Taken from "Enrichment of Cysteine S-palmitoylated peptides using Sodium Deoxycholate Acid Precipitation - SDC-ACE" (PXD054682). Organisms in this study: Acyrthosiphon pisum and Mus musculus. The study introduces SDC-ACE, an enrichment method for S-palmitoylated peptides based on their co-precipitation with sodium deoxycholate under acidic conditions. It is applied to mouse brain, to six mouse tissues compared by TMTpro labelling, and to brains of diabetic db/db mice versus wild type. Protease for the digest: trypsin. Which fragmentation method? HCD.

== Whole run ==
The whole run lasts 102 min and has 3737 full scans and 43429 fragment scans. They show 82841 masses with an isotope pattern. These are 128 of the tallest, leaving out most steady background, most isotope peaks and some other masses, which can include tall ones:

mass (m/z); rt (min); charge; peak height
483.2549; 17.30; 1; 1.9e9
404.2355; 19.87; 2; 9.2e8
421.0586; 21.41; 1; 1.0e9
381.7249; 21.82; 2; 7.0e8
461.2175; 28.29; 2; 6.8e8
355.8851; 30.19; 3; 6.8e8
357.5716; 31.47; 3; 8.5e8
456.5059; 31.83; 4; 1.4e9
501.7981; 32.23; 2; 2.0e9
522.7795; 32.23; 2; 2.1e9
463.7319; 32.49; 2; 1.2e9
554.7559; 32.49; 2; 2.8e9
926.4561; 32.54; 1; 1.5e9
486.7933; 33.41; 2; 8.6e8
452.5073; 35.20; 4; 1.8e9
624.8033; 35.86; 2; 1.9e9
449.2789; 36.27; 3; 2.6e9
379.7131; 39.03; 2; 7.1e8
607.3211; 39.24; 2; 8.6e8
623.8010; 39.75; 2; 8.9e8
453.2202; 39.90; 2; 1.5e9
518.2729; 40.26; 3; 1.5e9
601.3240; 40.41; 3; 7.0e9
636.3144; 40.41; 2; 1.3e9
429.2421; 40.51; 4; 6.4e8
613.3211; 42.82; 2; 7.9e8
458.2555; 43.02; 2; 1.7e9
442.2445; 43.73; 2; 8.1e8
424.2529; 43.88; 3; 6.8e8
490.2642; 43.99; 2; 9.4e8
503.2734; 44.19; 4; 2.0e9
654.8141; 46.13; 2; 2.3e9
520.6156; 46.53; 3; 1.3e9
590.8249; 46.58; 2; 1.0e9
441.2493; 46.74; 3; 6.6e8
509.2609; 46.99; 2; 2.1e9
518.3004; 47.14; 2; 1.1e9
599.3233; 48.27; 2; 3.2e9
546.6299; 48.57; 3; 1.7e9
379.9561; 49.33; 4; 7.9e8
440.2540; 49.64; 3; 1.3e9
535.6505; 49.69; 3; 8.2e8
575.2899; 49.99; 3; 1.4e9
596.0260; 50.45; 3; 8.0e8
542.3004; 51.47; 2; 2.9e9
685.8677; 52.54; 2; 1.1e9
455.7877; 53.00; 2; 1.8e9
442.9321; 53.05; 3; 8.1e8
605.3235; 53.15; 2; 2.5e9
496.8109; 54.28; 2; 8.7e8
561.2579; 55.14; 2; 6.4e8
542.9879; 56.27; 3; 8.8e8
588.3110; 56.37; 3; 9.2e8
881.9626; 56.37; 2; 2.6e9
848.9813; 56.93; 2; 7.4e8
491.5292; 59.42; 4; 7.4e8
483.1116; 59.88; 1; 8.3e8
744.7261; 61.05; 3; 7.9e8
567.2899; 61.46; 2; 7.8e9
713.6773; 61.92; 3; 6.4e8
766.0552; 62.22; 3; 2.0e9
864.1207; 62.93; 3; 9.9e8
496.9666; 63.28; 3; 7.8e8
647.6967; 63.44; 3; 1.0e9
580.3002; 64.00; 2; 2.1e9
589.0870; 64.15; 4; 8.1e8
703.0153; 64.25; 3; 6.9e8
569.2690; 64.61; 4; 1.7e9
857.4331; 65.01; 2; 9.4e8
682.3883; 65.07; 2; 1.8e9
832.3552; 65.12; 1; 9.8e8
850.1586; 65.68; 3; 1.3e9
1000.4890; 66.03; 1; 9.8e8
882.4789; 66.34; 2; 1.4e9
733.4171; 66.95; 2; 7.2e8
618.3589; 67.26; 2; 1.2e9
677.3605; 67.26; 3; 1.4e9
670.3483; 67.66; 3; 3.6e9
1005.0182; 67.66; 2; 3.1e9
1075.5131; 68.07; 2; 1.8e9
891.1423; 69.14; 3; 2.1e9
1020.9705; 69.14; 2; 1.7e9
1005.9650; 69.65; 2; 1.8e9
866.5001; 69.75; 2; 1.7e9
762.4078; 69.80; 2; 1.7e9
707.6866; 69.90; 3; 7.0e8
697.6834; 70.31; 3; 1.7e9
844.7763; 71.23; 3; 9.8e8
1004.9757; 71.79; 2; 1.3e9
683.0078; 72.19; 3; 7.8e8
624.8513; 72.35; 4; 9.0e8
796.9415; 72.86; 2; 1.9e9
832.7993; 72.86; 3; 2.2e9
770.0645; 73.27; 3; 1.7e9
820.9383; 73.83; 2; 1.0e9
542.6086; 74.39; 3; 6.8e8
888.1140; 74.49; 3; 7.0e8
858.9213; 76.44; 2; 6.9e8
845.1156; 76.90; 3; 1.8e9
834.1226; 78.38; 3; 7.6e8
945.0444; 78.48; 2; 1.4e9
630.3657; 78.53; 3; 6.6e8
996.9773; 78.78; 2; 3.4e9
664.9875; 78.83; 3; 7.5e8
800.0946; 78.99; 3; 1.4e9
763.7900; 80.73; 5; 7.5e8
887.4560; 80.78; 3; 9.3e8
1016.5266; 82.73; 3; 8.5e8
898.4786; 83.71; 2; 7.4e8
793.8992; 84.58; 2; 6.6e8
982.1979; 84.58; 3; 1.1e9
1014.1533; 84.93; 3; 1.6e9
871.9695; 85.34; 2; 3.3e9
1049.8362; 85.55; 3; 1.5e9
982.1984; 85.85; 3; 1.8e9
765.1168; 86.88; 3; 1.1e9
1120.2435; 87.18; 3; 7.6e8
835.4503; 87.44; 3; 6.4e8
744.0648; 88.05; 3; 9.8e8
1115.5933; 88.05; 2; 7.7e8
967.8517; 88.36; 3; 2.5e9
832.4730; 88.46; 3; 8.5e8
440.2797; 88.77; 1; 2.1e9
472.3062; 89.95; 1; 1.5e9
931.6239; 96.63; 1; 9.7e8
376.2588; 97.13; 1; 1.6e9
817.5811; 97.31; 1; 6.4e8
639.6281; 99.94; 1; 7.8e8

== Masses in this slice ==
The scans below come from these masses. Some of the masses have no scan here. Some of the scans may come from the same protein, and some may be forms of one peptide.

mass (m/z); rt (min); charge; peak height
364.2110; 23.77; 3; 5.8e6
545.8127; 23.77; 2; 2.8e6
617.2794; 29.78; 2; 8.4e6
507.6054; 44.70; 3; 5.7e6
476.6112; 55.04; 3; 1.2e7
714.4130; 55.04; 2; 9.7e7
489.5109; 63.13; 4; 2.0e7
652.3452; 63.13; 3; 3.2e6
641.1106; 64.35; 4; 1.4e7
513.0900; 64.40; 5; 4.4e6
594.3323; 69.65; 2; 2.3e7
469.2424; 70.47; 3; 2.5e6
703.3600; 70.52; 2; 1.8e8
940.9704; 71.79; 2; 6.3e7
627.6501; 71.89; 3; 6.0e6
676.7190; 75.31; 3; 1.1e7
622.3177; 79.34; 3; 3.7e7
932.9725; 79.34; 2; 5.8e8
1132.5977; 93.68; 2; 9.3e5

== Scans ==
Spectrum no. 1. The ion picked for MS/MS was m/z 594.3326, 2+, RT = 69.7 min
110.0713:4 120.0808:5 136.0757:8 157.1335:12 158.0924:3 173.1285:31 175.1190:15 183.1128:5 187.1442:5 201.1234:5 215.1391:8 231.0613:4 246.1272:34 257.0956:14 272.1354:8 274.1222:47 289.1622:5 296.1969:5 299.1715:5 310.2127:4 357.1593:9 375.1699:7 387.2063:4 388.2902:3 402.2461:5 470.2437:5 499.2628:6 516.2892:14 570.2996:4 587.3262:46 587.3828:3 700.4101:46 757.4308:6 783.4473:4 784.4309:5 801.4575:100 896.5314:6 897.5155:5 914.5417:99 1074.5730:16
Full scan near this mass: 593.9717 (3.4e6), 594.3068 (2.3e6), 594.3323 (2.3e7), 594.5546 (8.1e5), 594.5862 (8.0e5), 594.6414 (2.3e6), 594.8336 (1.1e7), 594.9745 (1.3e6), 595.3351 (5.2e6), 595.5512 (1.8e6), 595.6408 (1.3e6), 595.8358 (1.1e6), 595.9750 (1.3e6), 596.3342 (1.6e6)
Suggested sequence: LC[Carbamidomethyl]LTLANLNR (confidence 99%)
From: Peroxisomal membrane protein 11A (Pex11a, Q9Z211)
Explained peaks:
y7 801.46
y8 914.54
b2 274.12
y6 700.41
y5 587.33
a2 246.13
y9 1074.57
y1 175.12
y4 516.29
C[Carbamidomethyl]LT-H2O internal 357.16
LT internal 215.14
y2-NH3 272.14
C[Carbamidomethyl]LT internal 375.17
y8-H2O 896.53
y4-NH3 499.26
LT-CO internal 187.14
y7-NH3 784.43
y3 402.25
y8-NH3 897.52
y2 289.16
b4-H2O 470.24
LAN internal 299.17
y5-NH3 570.30
b3 387.21
y7-H2O 783.45
y1-NH3 158.09

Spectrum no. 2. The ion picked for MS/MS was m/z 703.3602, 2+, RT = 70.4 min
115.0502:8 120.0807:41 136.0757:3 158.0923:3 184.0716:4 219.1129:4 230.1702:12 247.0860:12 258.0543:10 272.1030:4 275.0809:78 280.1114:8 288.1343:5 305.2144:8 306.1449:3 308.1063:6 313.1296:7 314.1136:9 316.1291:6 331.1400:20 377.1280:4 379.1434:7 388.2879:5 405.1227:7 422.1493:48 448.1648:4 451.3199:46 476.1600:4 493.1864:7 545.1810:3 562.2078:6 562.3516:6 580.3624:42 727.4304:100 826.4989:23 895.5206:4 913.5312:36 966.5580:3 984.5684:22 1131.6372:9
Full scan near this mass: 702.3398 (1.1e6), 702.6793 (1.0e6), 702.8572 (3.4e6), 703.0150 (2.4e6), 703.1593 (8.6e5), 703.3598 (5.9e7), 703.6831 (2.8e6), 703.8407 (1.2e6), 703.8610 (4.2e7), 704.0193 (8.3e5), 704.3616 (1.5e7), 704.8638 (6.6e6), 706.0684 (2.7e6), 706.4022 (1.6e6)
Suggested sequence: NC[Carbamidomethyl]FASVFEK[TMTpro] (confidence 99%)
From: Actin-related protein 2/3 complex subunit 2 (Arpc2, Q9CVB6)
Explained peaks:
y3 727.43
b2 275.08
b3 422.15
y1 451.32
y2 580.36
F immonium 120.08
y5 913.53
y4 826.50
y6 984.57
a2 247.09
b2-NH3 258.05
y7 1131.64
intact tag 305.21
C[Carbamidomethyl]F-CO internal 280.11
C[Carbamidomethyl]FA internal 379.14
b4 493.19
b3-NH3 405.12
b5-H2O 562.21
C[Carbamidomethyl]F internal 308.11
y2-H2O 562.35
FAS-H2O internal 288.13
b4-NH3 476.16
FA internal 219.11
y5-H2O 895.52
FAS internal 306.14
y6-H2O 966.56

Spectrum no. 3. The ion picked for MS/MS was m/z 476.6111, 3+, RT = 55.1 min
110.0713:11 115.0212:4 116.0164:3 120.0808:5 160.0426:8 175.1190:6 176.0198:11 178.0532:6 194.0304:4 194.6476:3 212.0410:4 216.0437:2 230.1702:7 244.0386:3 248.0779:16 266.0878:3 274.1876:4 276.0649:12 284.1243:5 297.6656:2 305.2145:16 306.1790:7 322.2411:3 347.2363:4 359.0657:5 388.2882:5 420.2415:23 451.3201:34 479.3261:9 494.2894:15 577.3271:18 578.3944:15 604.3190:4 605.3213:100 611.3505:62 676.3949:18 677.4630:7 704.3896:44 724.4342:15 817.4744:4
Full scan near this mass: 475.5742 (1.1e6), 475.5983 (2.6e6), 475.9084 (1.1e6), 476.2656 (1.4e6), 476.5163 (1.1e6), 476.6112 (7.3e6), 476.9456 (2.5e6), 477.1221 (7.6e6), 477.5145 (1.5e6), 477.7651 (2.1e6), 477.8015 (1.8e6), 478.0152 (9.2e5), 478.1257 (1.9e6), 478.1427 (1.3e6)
Suggested sequence: [TMTpro]-DGQVLC[Carbamidomethyl]K[TMTpro] (confidence 70%); or [TMTpro]-NGEVIC[Carbamidomethyl]K[TMTpro] (confidence 30%)
The fragments do not clearly separate these candidates.
From: ACYPI005394 protein (ACYPI005394, C4WUV1, Acyrthosiphon pisum), if the peptide is right
Explained peaks (first sequence):
b3 605.32
y2 611.35
b4 704.39
y1 451.32
b1 420.24
a4 676.39
a3 577.33
intact tag 305.21
y3 724.43
y2 2+ 306.18
b5 817.47
y2-NH3 2+ 297.67

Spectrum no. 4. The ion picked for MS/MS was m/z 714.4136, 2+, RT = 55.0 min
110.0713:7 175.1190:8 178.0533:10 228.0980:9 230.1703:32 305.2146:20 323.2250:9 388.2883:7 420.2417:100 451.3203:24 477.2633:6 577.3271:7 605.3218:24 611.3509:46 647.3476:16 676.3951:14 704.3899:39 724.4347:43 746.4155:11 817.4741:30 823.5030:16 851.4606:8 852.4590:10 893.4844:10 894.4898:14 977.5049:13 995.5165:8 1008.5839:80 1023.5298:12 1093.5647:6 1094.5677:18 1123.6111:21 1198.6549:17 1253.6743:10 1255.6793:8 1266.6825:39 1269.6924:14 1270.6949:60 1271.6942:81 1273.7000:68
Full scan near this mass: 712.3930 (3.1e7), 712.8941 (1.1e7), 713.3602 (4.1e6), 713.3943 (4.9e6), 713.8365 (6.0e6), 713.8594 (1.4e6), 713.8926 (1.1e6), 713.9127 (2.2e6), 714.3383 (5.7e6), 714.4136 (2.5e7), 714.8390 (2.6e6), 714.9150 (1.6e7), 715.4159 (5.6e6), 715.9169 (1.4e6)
Suggested sequence: [TMTpro]-DGQVLC[Carbamidomethyl]K[TMTpro] (confidence 99%)
From: ACYPI005394 protein (ACYPI005394, C4WUV1, Acyrthosiphon pisum)
Explained peaks:
b1 420.24
y6 1008.58
y2 611.35
y3 724.43
b4 704.39
b5 817.47
y1 451.32
b3 605.32
intact tag 305.21
y4 823.50
a4 676.40
b6 977.50
a3 577.33
b2 477.26

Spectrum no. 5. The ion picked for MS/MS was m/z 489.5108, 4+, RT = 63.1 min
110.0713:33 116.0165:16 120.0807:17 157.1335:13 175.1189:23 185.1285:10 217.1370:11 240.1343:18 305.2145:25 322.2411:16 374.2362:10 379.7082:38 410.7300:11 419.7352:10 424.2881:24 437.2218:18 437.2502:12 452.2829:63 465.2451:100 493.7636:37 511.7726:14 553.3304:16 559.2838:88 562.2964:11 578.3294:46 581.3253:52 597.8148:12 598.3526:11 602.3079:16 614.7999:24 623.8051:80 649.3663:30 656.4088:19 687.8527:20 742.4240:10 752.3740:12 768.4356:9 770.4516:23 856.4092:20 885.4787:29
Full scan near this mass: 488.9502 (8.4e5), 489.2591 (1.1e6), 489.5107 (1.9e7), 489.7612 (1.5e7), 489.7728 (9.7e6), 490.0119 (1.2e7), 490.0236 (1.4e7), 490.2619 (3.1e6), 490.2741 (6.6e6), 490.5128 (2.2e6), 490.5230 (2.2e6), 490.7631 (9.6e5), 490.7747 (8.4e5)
Suggested sequence: FEK[TMTpro]EMIDRIPC[Carbamidomethyl]GR (confidence 99%)
From: 2,4-dienoyl-CoA reductase [(3E)-enoyl-CoA-producing], mitochondrial (Decr1, Q9CQ62)
Explained peaks:
y9 2+ 559.28
y10 2+ 623.81
y6 2+ 379.71
y8 2+ 493.76
intact tag 305.21
y10-H2O 2+ 614.80
y1 175.12
y7-NH3 856.41
y7 2+ 437.22
F immonium 120.08
y5 602.31
b4-H2O 2+ 410.73
b4 2+ 419.74

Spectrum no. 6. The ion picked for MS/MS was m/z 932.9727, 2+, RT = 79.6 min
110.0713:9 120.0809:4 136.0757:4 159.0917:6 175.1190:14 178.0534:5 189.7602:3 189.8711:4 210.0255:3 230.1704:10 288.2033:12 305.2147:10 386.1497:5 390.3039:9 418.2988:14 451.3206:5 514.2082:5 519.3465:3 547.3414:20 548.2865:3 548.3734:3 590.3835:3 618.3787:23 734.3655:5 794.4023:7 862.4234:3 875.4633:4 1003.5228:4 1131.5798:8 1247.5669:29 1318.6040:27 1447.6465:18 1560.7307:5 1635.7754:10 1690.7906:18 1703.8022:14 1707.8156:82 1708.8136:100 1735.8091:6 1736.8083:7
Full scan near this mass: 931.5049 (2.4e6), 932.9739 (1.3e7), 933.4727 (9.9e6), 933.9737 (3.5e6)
Suggested sequence: [TMTpro]-LEAPC[Carbamidomethyl]QQWMELR (confidence 99%)
From: 5-hydroxyisourate hydrolase (Urah, Q9CRB3)
Explained peaks:
y9 1247.57
y10 1318.60
b3 618.38
b2 547.34
y11 1447.65
b1 418.30
y1 175.12
y2 288.20
intact tag 305.21
a1 390.30
b7 1131.58
W immonium 159.09
y5 734.37
PC[Carbamidomethyl]QQ internal 514.21
PC[Carbamidomethyl]Q internal 386.15
b5 875.46
b6 1003.52
y6 862.42
a3 590.38
a2 519.35
y4 548.29

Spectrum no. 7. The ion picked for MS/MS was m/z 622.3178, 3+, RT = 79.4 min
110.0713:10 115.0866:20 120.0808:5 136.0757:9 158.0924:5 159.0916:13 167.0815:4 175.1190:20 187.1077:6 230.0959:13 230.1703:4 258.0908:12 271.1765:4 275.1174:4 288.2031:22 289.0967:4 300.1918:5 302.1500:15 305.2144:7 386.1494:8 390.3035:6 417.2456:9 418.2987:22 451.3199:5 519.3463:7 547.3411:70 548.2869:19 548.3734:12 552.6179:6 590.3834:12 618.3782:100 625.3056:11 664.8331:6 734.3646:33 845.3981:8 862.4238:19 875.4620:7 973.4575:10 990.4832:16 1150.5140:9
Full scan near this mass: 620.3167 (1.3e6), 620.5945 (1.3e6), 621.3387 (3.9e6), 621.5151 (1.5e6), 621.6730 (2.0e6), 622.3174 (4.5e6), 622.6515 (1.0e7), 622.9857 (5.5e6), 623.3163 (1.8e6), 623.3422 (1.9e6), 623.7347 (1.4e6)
Same neutral mass as scan 6, in a different charge state and at about the same time. Recurring here: scan 6's b2, b3, b5, y1, y2, y4, y5 and y6.
Suggested sequence: [TMTpro]-LEAPC[Carbamidomethyl]QQWMELR (confidence 99%)
From: 5-hydroxyisourate hydrolase (Urah, Q9CRB3)
Explained peaks:
b3 618.38
b2 547.34
y5 734.36
b1 418.30
y2 288.20
y1 175.12
y4 548.29
y6 862.42
y7 990.48
W immonium 159.09
PC[Carbamidomethyl]-CO internal 230.10
PC[Carbamidomethyl] internal 258.09
a3 590.38
y7-NH3 973.46
y3 417.25
y8 1150.51
y6-NH3 845.40
PC[Carbamidomethyl]Q internal 386.15
a2 519.35
intact tag 305.21
b5 875.46
a1 390.30
y1-NH3 158.09
C[Carbamidomethyl]Q internal 289.10
y2-NH3 271.18

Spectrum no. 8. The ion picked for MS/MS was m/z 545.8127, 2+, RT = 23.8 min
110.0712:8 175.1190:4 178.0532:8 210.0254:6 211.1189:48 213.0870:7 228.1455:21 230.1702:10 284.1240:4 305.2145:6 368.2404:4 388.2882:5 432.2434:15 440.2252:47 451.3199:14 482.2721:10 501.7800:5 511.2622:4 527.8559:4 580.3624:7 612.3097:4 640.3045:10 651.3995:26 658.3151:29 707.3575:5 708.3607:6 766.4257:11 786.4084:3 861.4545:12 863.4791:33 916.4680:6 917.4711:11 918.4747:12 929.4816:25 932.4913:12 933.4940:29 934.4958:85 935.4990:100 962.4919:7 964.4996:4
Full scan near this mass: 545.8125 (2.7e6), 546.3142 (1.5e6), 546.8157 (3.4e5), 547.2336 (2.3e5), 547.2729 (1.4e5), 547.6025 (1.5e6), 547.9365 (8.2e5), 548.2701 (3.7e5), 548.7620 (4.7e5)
Suggested sequence: ARPDAEK[TMTpro] (confidence 99%)
From: Actin-related protein 2/3 complex subunit 2 (Arpc2, Q9CVB6)
Explained peaks:
b2-NH3 211.12
b4 440.23
y5 863.48
y3 651.40
b2 228.15
y5 2+ 432.24
y1 451.32
y4 766.43
b6 640.30
y2 580.36
intact tag 305.21
y6-NH3 2+ 501.78
a6 612.31
b5 511.26
PDA internal 284.12

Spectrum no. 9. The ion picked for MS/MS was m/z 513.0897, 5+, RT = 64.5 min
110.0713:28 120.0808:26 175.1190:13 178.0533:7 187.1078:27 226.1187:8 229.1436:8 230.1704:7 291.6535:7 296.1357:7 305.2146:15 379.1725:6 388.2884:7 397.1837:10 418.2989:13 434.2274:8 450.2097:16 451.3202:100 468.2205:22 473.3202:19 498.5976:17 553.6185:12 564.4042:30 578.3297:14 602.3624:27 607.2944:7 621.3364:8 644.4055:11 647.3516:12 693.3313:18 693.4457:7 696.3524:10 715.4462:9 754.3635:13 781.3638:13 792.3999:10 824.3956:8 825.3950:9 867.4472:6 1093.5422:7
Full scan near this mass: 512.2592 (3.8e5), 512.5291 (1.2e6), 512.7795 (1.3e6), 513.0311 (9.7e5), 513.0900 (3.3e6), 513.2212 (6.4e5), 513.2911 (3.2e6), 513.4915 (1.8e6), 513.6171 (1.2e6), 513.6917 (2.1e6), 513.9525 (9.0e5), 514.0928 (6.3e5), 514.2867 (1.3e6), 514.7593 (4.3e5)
Suggested sequence: ASHTAPQVLFSHREPPLELK[TMTpro] (confidence 90%)
From: Actin-related protein 2/3 complex subunit 2 (Arpc2, Q9CVB6)
Explained peaks:
y1 451.32
y2 564.40
H immonium 110.07
F immonium 120.08
b5 468.22
b7 693.33
b5-H2O 450.21
intact tag 305.21
b15 3+ 553.62
b8 792.40
b4 397.18
PQ internal 226.12
b3 296.14
y3 693.45
b4-H2O 379.17

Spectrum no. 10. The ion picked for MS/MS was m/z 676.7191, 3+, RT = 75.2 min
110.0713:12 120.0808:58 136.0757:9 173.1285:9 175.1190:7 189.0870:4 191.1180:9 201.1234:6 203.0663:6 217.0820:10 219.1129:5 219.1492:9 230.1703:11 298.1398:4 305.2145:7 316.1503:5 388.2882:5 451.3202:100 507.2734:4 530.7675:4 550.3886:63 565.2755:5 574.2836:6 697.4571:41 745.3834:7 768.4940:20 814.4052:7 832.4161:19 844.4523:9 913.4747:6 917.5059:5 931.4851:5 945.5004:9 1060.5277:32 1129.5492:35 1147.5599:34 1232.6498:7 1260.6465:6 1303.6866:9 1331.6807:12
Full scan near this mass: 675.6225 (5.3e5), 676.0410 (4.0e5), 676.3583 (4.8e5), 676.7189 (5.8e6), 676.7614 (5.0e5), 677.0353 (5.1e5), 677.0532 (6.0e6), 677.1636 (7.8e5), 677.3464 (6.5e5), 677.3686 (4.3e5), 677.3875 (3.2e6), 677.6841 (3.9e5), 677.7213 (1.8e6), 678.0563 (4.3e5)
Suggested sequence: TDTIRSASIDSLAFVK[TMTpro] (confidence 99%)
From: Carnitine O-acetyltransferase (Crat, P47934)
Explained peaks:
y1 451.32
y2 550.39
F immonium 120.08
y3 697.46
b11-H2O 1129.55
b11 1147.56
b10 1060.53
y4 768.49
b8 832.42
b13 1331.68
b2 217.08
b9 945.50
SI-CO internal 173.13
a13 1303.69
AF-CO internal 191.12
intact tag 305.21
b7 745.38
b8-H2O 814.41
a12 1232.65
SI internal 201.12
b11 2+ 574.28
b12 1260.65
DS internal 203.07
b11-H2O 2+ 565.28
a9 917.51
SID internal 316.15
AF internal 219.11
a2 189.09
SID-H2O internal 298.14
b10 2+ 530.77

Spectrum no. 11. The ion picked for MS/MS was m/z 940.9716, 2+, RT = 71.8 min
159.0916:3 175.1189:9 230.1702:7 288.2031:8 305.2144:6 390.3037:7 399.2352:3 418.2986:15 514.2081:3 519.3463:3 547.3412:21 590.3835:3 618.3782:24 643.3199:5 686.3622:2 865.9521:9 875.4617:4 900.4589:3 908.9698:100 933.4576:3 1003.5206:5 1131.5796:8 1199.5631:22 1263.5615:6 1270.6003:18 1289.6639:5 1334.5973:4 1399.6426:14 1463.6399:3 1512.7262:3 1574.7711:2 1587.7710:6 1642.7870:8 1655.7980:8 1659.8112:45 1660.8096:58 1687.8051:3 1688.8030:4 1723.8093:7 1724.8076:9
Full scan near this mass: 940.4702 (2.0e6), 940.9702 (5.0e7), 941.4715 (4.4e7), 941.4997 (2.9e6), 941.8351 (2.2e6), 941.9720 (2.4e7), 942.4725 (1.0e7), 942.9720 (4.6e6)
Relative to scan 7, the neutral mass is about 16.00 Da heavier. The peaks in common include scan 7's b1, b2, b3, b5, y1 and y2.
Suggested sequence: [TMTpro]-LEAPC[Carbamidomethyl]QQWM[Oxidation]ELR (confidence 99%)
From: 5-hydroxyisourate hydrolase (Urah, Q9CRB3)
Explained peaks:
precursor-CH4SO 2+ 908.97
b3 618.38
y9-CH4SO 1199.56
b2 547.34
y10-CH4SO 1270.60
b1 418.30
y11-CH4SO 1399.64
y1 175.12
y2 288.20
b7 1131.58
a1 390.30
intact tag 305.21
y9 1263.56
b6 1003.52
y10 1334.60
b11-H2O 1688.80
b5 875.46
PC[Carbamidomethyl]QQ internal 514.21
y3-H2O 399.24
a3 590.38
y11 1463.64
a2 519.35
W immonium 159.09
y5-CH4SO 686.36

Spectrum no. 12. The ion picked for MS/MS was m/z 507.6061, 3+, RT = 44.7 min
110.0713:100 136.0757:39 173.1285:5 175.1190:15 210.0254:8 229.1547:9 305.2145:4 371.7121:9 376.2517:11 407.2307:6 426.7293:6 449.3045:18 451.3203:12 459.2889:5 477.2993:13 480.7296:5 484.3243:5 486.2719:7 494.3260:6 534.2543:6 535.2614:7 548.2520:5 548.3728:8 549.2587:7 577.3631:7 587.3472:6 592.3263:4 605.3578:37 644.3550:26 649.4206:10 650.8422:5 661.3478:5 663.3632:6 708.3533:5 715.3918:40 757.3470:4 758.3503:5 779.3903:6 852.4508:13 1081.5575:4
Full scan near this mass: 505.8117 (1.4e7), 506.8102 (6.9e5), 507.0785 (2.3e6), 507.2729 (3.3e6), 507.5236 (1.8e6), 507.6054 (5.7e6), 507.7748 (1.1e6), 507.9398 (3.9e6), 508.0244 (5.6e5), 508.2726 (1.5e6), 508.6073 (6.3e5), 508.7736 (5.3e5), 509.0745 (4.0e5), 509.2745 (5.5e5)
Suggested sequence: [TMTpro]-ATQHAC[Carbamidomethyl]M[Oxidation]LLR (confidence 99%)
From: Peroxisomal membrane protein 11A (Pex11a, Q9Z211)
Explained peaks:
H immonium 110.07
y6-CH4SO 715.39
b3 605.36
y5-CH4SO 644.36
a2 449.30
y1 175.12
b2 477.30
y7-CH4SO 852.45
b1 376.25
b4 2+ 371.71
a3 577.36
precursor-CH4SO 3+ 486.27
y6 779.39
b5 2+ 407.23
b3-H2O 587.35
y4-CH4SO 484.32
b2-H2O 459.29
y5 708.35
intact tag 305.21
y9-CH4SO 1081.56

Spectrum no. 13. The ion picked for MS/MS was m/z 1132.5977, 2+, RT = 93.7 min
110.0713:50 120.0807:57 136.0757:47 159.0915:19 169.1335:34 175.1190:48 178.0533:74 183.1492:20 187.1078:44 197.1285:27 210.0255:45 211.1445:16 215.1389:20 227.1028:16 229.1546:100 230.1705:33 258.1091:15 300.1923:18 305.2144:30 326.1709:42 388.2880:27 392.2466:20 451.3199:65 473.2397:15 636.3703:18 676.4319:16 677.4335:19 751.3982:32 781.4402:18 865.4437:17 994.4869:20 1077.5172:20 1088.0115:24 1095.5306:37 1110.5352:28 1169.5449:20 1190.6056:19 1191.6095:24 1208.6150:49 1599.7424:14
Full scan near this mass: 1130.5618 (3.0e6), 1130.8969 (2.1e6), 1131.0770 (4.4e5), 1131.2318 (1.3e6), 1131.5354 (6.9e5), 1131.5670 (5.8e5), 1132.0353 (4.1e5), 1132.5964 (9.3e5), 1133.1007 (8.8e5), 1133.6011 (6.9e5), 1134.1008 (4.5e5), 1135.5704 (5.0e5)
Suggested sequence: [TMTpro]-SMIDNETLPVEFLGGQPL (confidence 90%)
From: Carnitine O-acetyltransferase (Crat, P47934)
Explained peaks:
y2 229.15
F immonium 120.08
b8 1208.62
PVE internal 326.17
b7 1095.53
b4 751.40
intact tag 305.21
b8-H2O M+1 1191.61
b7-H2O 1077.52
b1 392.25
b6 994.49
b8-H2O 1190.61
b3 636.37
b5 865.44
y2-H2O 211.14
PVEF internal 473.24

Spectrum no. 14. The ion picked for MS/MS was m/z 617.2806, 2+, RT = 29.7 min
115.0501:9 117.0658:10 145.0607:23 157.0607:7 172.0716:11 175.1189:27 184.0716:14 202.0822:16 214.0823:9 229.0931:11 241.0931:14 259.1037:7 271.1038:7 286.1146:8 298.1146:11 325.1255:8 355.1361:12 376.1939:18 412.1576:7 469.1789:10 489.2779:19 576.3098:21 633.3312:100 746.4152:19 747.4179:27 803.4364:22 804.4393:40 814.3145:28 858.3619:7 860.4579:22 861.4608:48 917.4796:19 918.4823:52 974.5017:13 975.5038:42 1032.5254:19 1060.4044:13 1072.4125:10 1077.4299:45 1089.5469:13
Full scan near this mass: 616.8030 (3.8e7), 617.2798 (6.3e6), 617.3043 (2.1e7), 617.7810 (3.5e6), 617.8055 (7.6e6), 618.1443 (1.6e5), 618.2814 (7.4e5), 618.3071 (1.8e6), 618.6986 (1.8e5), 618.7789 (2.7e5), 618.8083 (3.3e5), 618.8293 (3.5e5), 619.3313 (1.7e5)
Suggested sequence: [TMTpro]-DYC[Carbamidomethyl]DNSR (confidence 90%)
From: Nitric oxide synthase 1 (Nos1, Q9Z0J4)
Explained peaks:
y6 814.31
y1 175.12
y3 376.19
b4 858.36

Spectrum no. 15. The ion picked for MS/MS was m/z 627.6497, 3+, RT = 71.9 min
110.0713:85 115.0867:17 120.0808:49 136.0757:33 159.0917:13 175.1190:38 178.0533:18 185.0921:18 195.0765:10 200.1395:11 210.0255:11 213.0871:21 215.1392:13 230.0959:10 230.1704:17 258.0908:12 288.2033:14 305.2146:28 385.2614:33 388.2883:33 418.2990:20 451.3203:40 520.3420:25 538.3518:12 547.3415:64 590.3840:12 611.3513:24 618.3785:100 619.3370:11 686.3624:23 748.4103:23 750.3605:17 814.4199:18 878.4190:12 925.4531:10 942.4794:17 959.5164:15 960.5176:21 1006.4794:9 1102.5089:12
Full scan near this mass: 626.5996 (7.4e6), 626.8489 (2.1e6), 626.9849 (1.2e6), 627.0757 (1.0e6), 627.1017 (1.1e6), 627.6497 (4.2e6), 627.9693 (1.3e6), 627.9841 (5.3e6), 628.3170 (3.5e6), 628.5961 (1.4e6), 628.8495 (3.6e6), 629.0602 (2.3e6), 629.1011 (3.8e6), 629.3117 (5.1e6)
The same neutral mass as scan 11, in a different charge state and at about the same time. Recurring here: that scan's b1, b2, b3, y1 and y2.
Suggested sequence: [TMTpro]-LEAPC[Carbamidomethyl]QQWM[Oxidation]ELR (confidence 99%)
From: 5-hydroxyisourate hydrolase (Urah, Q9CRB3)
Explained peaks:
b3 618.38
b2 547.34
y1 175.12
intact tag 305.21
y5-CH4SO 686.36
b1 418.30
y6-CH4SO 814.42
y7-CH4SO 942.48
y5 750.36
y2 288.20
W immonium 159.09
a3 590.38
y8-CH4SO 1102.51
y6 878.42
y7 1006.48

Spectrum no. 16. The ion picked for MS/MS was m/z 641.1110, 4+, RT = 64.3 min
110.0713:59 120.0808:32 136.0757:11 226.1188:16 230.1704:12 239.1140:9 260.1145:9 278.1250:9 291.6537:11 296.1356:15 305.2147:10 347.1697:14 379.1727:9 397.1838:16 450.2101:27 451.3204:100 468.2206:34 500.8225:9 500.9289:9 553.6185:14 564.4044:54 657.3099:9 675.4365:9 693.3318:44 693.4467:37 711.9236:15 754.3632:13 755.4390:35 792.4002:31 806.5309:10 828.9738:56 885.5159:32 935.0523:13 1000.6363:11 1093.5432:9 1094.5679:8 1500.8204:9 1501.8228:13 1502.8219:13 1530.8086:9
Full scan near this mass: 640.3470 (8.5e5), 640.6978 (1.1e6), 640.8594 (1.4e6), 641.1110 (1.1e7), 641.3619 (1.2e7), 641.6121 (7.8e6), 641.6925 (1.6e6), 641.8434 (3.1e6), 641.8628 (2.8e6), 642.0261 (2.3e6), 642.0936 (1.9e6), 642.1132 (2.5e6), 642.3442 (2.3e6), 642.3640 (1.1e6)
Same neutral mass as scan 9, in a different charge state and at about the same time. Shared peaks include that scan's b4, b5, b7, b8, b15 3+, y1, y2 and y3.
Suggested sequence: ASHTAPQVLFSHREPPLELK[TMTpro] (confidence 99%)
From: Actin-related protein 2/3 complex subunit 2 (Arpc2, Q9CVB6)
Explained peaks:
y1 451.32
H immonium 110.07
y11 2+ 828.97
y2 564.40
b7 693.33
y3 693.45
y10 2+ 755.44
b5 468.22
y12 2+ 885.52
F immonium 120.08
b8 792.40
b5-H2O 450.21
PQ internal 226.12
b4 397.18
b3 296.14
y9 2+ 711.92
b7 2+ 347.17
b15 3+ 553.62
y13 2+ 935.05
y6 1000.64
intact tag 305.21
y4 806.53
y6 2+ 500.82
HT internal 239.11
b3-H2O 278.13
b4-H2O 379.17
y3-H2O 675.44

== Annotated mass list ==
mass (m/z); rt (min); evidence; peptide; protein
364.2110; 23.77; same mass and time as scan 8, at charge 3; ARPDAEK[TMTpro]; Arpc2
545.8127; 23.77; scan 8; ARPDAEK[TMTpro]; Arpc2
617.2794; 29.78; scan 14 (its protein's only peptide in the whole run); [TMTpro]-DYC[Carbamidomethyl]DNSR; Nos1 (rests on one peptide)
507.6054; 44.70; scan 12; [TMTpro]-ATQHAC[Carbamidomethyl]M[Oxidation]LLR; Pex11a
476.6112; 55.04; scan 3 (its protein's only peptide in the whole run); [TMTpro]-DGQVLC[Carbamidomethyl]K[TMTpro] (uncertain); ACYPI005394 protein (C4WUV1), if the peptide is right (rests on one peptide)
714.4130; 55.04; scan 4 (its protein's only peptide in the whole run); [TMTpro]-DGQVLC[Carbamidomethyl]K[TMTpro]; ACYPI005394 protein (C4WUV1) (rests on one peptide)
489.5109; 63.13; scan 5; FEK[TMTpro]EMIDRIPC[Carbamidomethyl]GR; Decr1
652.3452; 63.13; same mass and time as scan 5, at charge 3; FEK[TMTpro]EMIDRIPC[Carbamidomethyl]GR; Decr1
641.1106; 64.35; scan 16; ASHTAPQVLFSHREPPLELK[TMTpro]; Arpc2
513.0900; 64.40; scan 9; ASHTAPQVLFSHREPPLELK[TMTpro]; Arpc2
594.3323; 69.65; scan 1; LC[Carbamidomethyl]LTLANLNR; Pex11a
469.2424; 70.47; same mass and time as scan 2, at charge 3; NC[Carbamidomethyl]FASVFEK[TMTpro]; Arpc2
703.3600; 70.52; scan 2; NC[Carbamidomethyl]FASVFEK[TMTpro]; Arpc2
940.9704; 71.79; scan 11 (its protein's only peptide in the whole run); [TMTpro]-LEAPC[Carbamidomethyl]QQWM[Oxidation]ELR; Urah (rests on one peptide)
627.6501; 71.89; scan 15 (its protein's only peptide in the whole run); [TMTpro]-LEAPC[Carbamidomethyl]QQWM[Oxidation]ELR; Urah (rests on one peptide)
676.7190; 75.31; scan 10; TDTIRSASIDSLAFVK[TMTpro]; Crat
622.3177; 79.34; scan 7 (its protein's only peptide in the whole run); [TMTpro]-LEAPC[Carbamidomethyl]QQWMELR; Urah (rests on one peptide)
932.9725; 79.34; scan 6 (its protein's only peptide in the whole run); [TMTpro]-LEAPC[Carbamidomethyl]QQWMELR; Urah (rests on one peptide)
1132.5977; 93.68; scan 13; [TMTpro]-SMIDNETLPVEFLGGQPL; Crat

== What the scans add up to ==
- Scans 1 and 12: 2 peptides of Peroxisomal membrane protein 11A (Pex11a, Q9Z211). These scans cover residues 20-29 and 84-93 of its 246 residues.
- Scans 2, 8, 9 and 16: 3 peptides of Actin-related protein 2/3 complex subunit 2 (Arpc2, Q9CVB6). These scans cover residues 119-127, 191-210 and 280-286 of its 300 residues.
- Scans 10 and 13: 2 peptides of Carnitine O-acetyltransferase (Crat, P47934). These scans cover residues 151-168 and 465-480 of its 626 residues.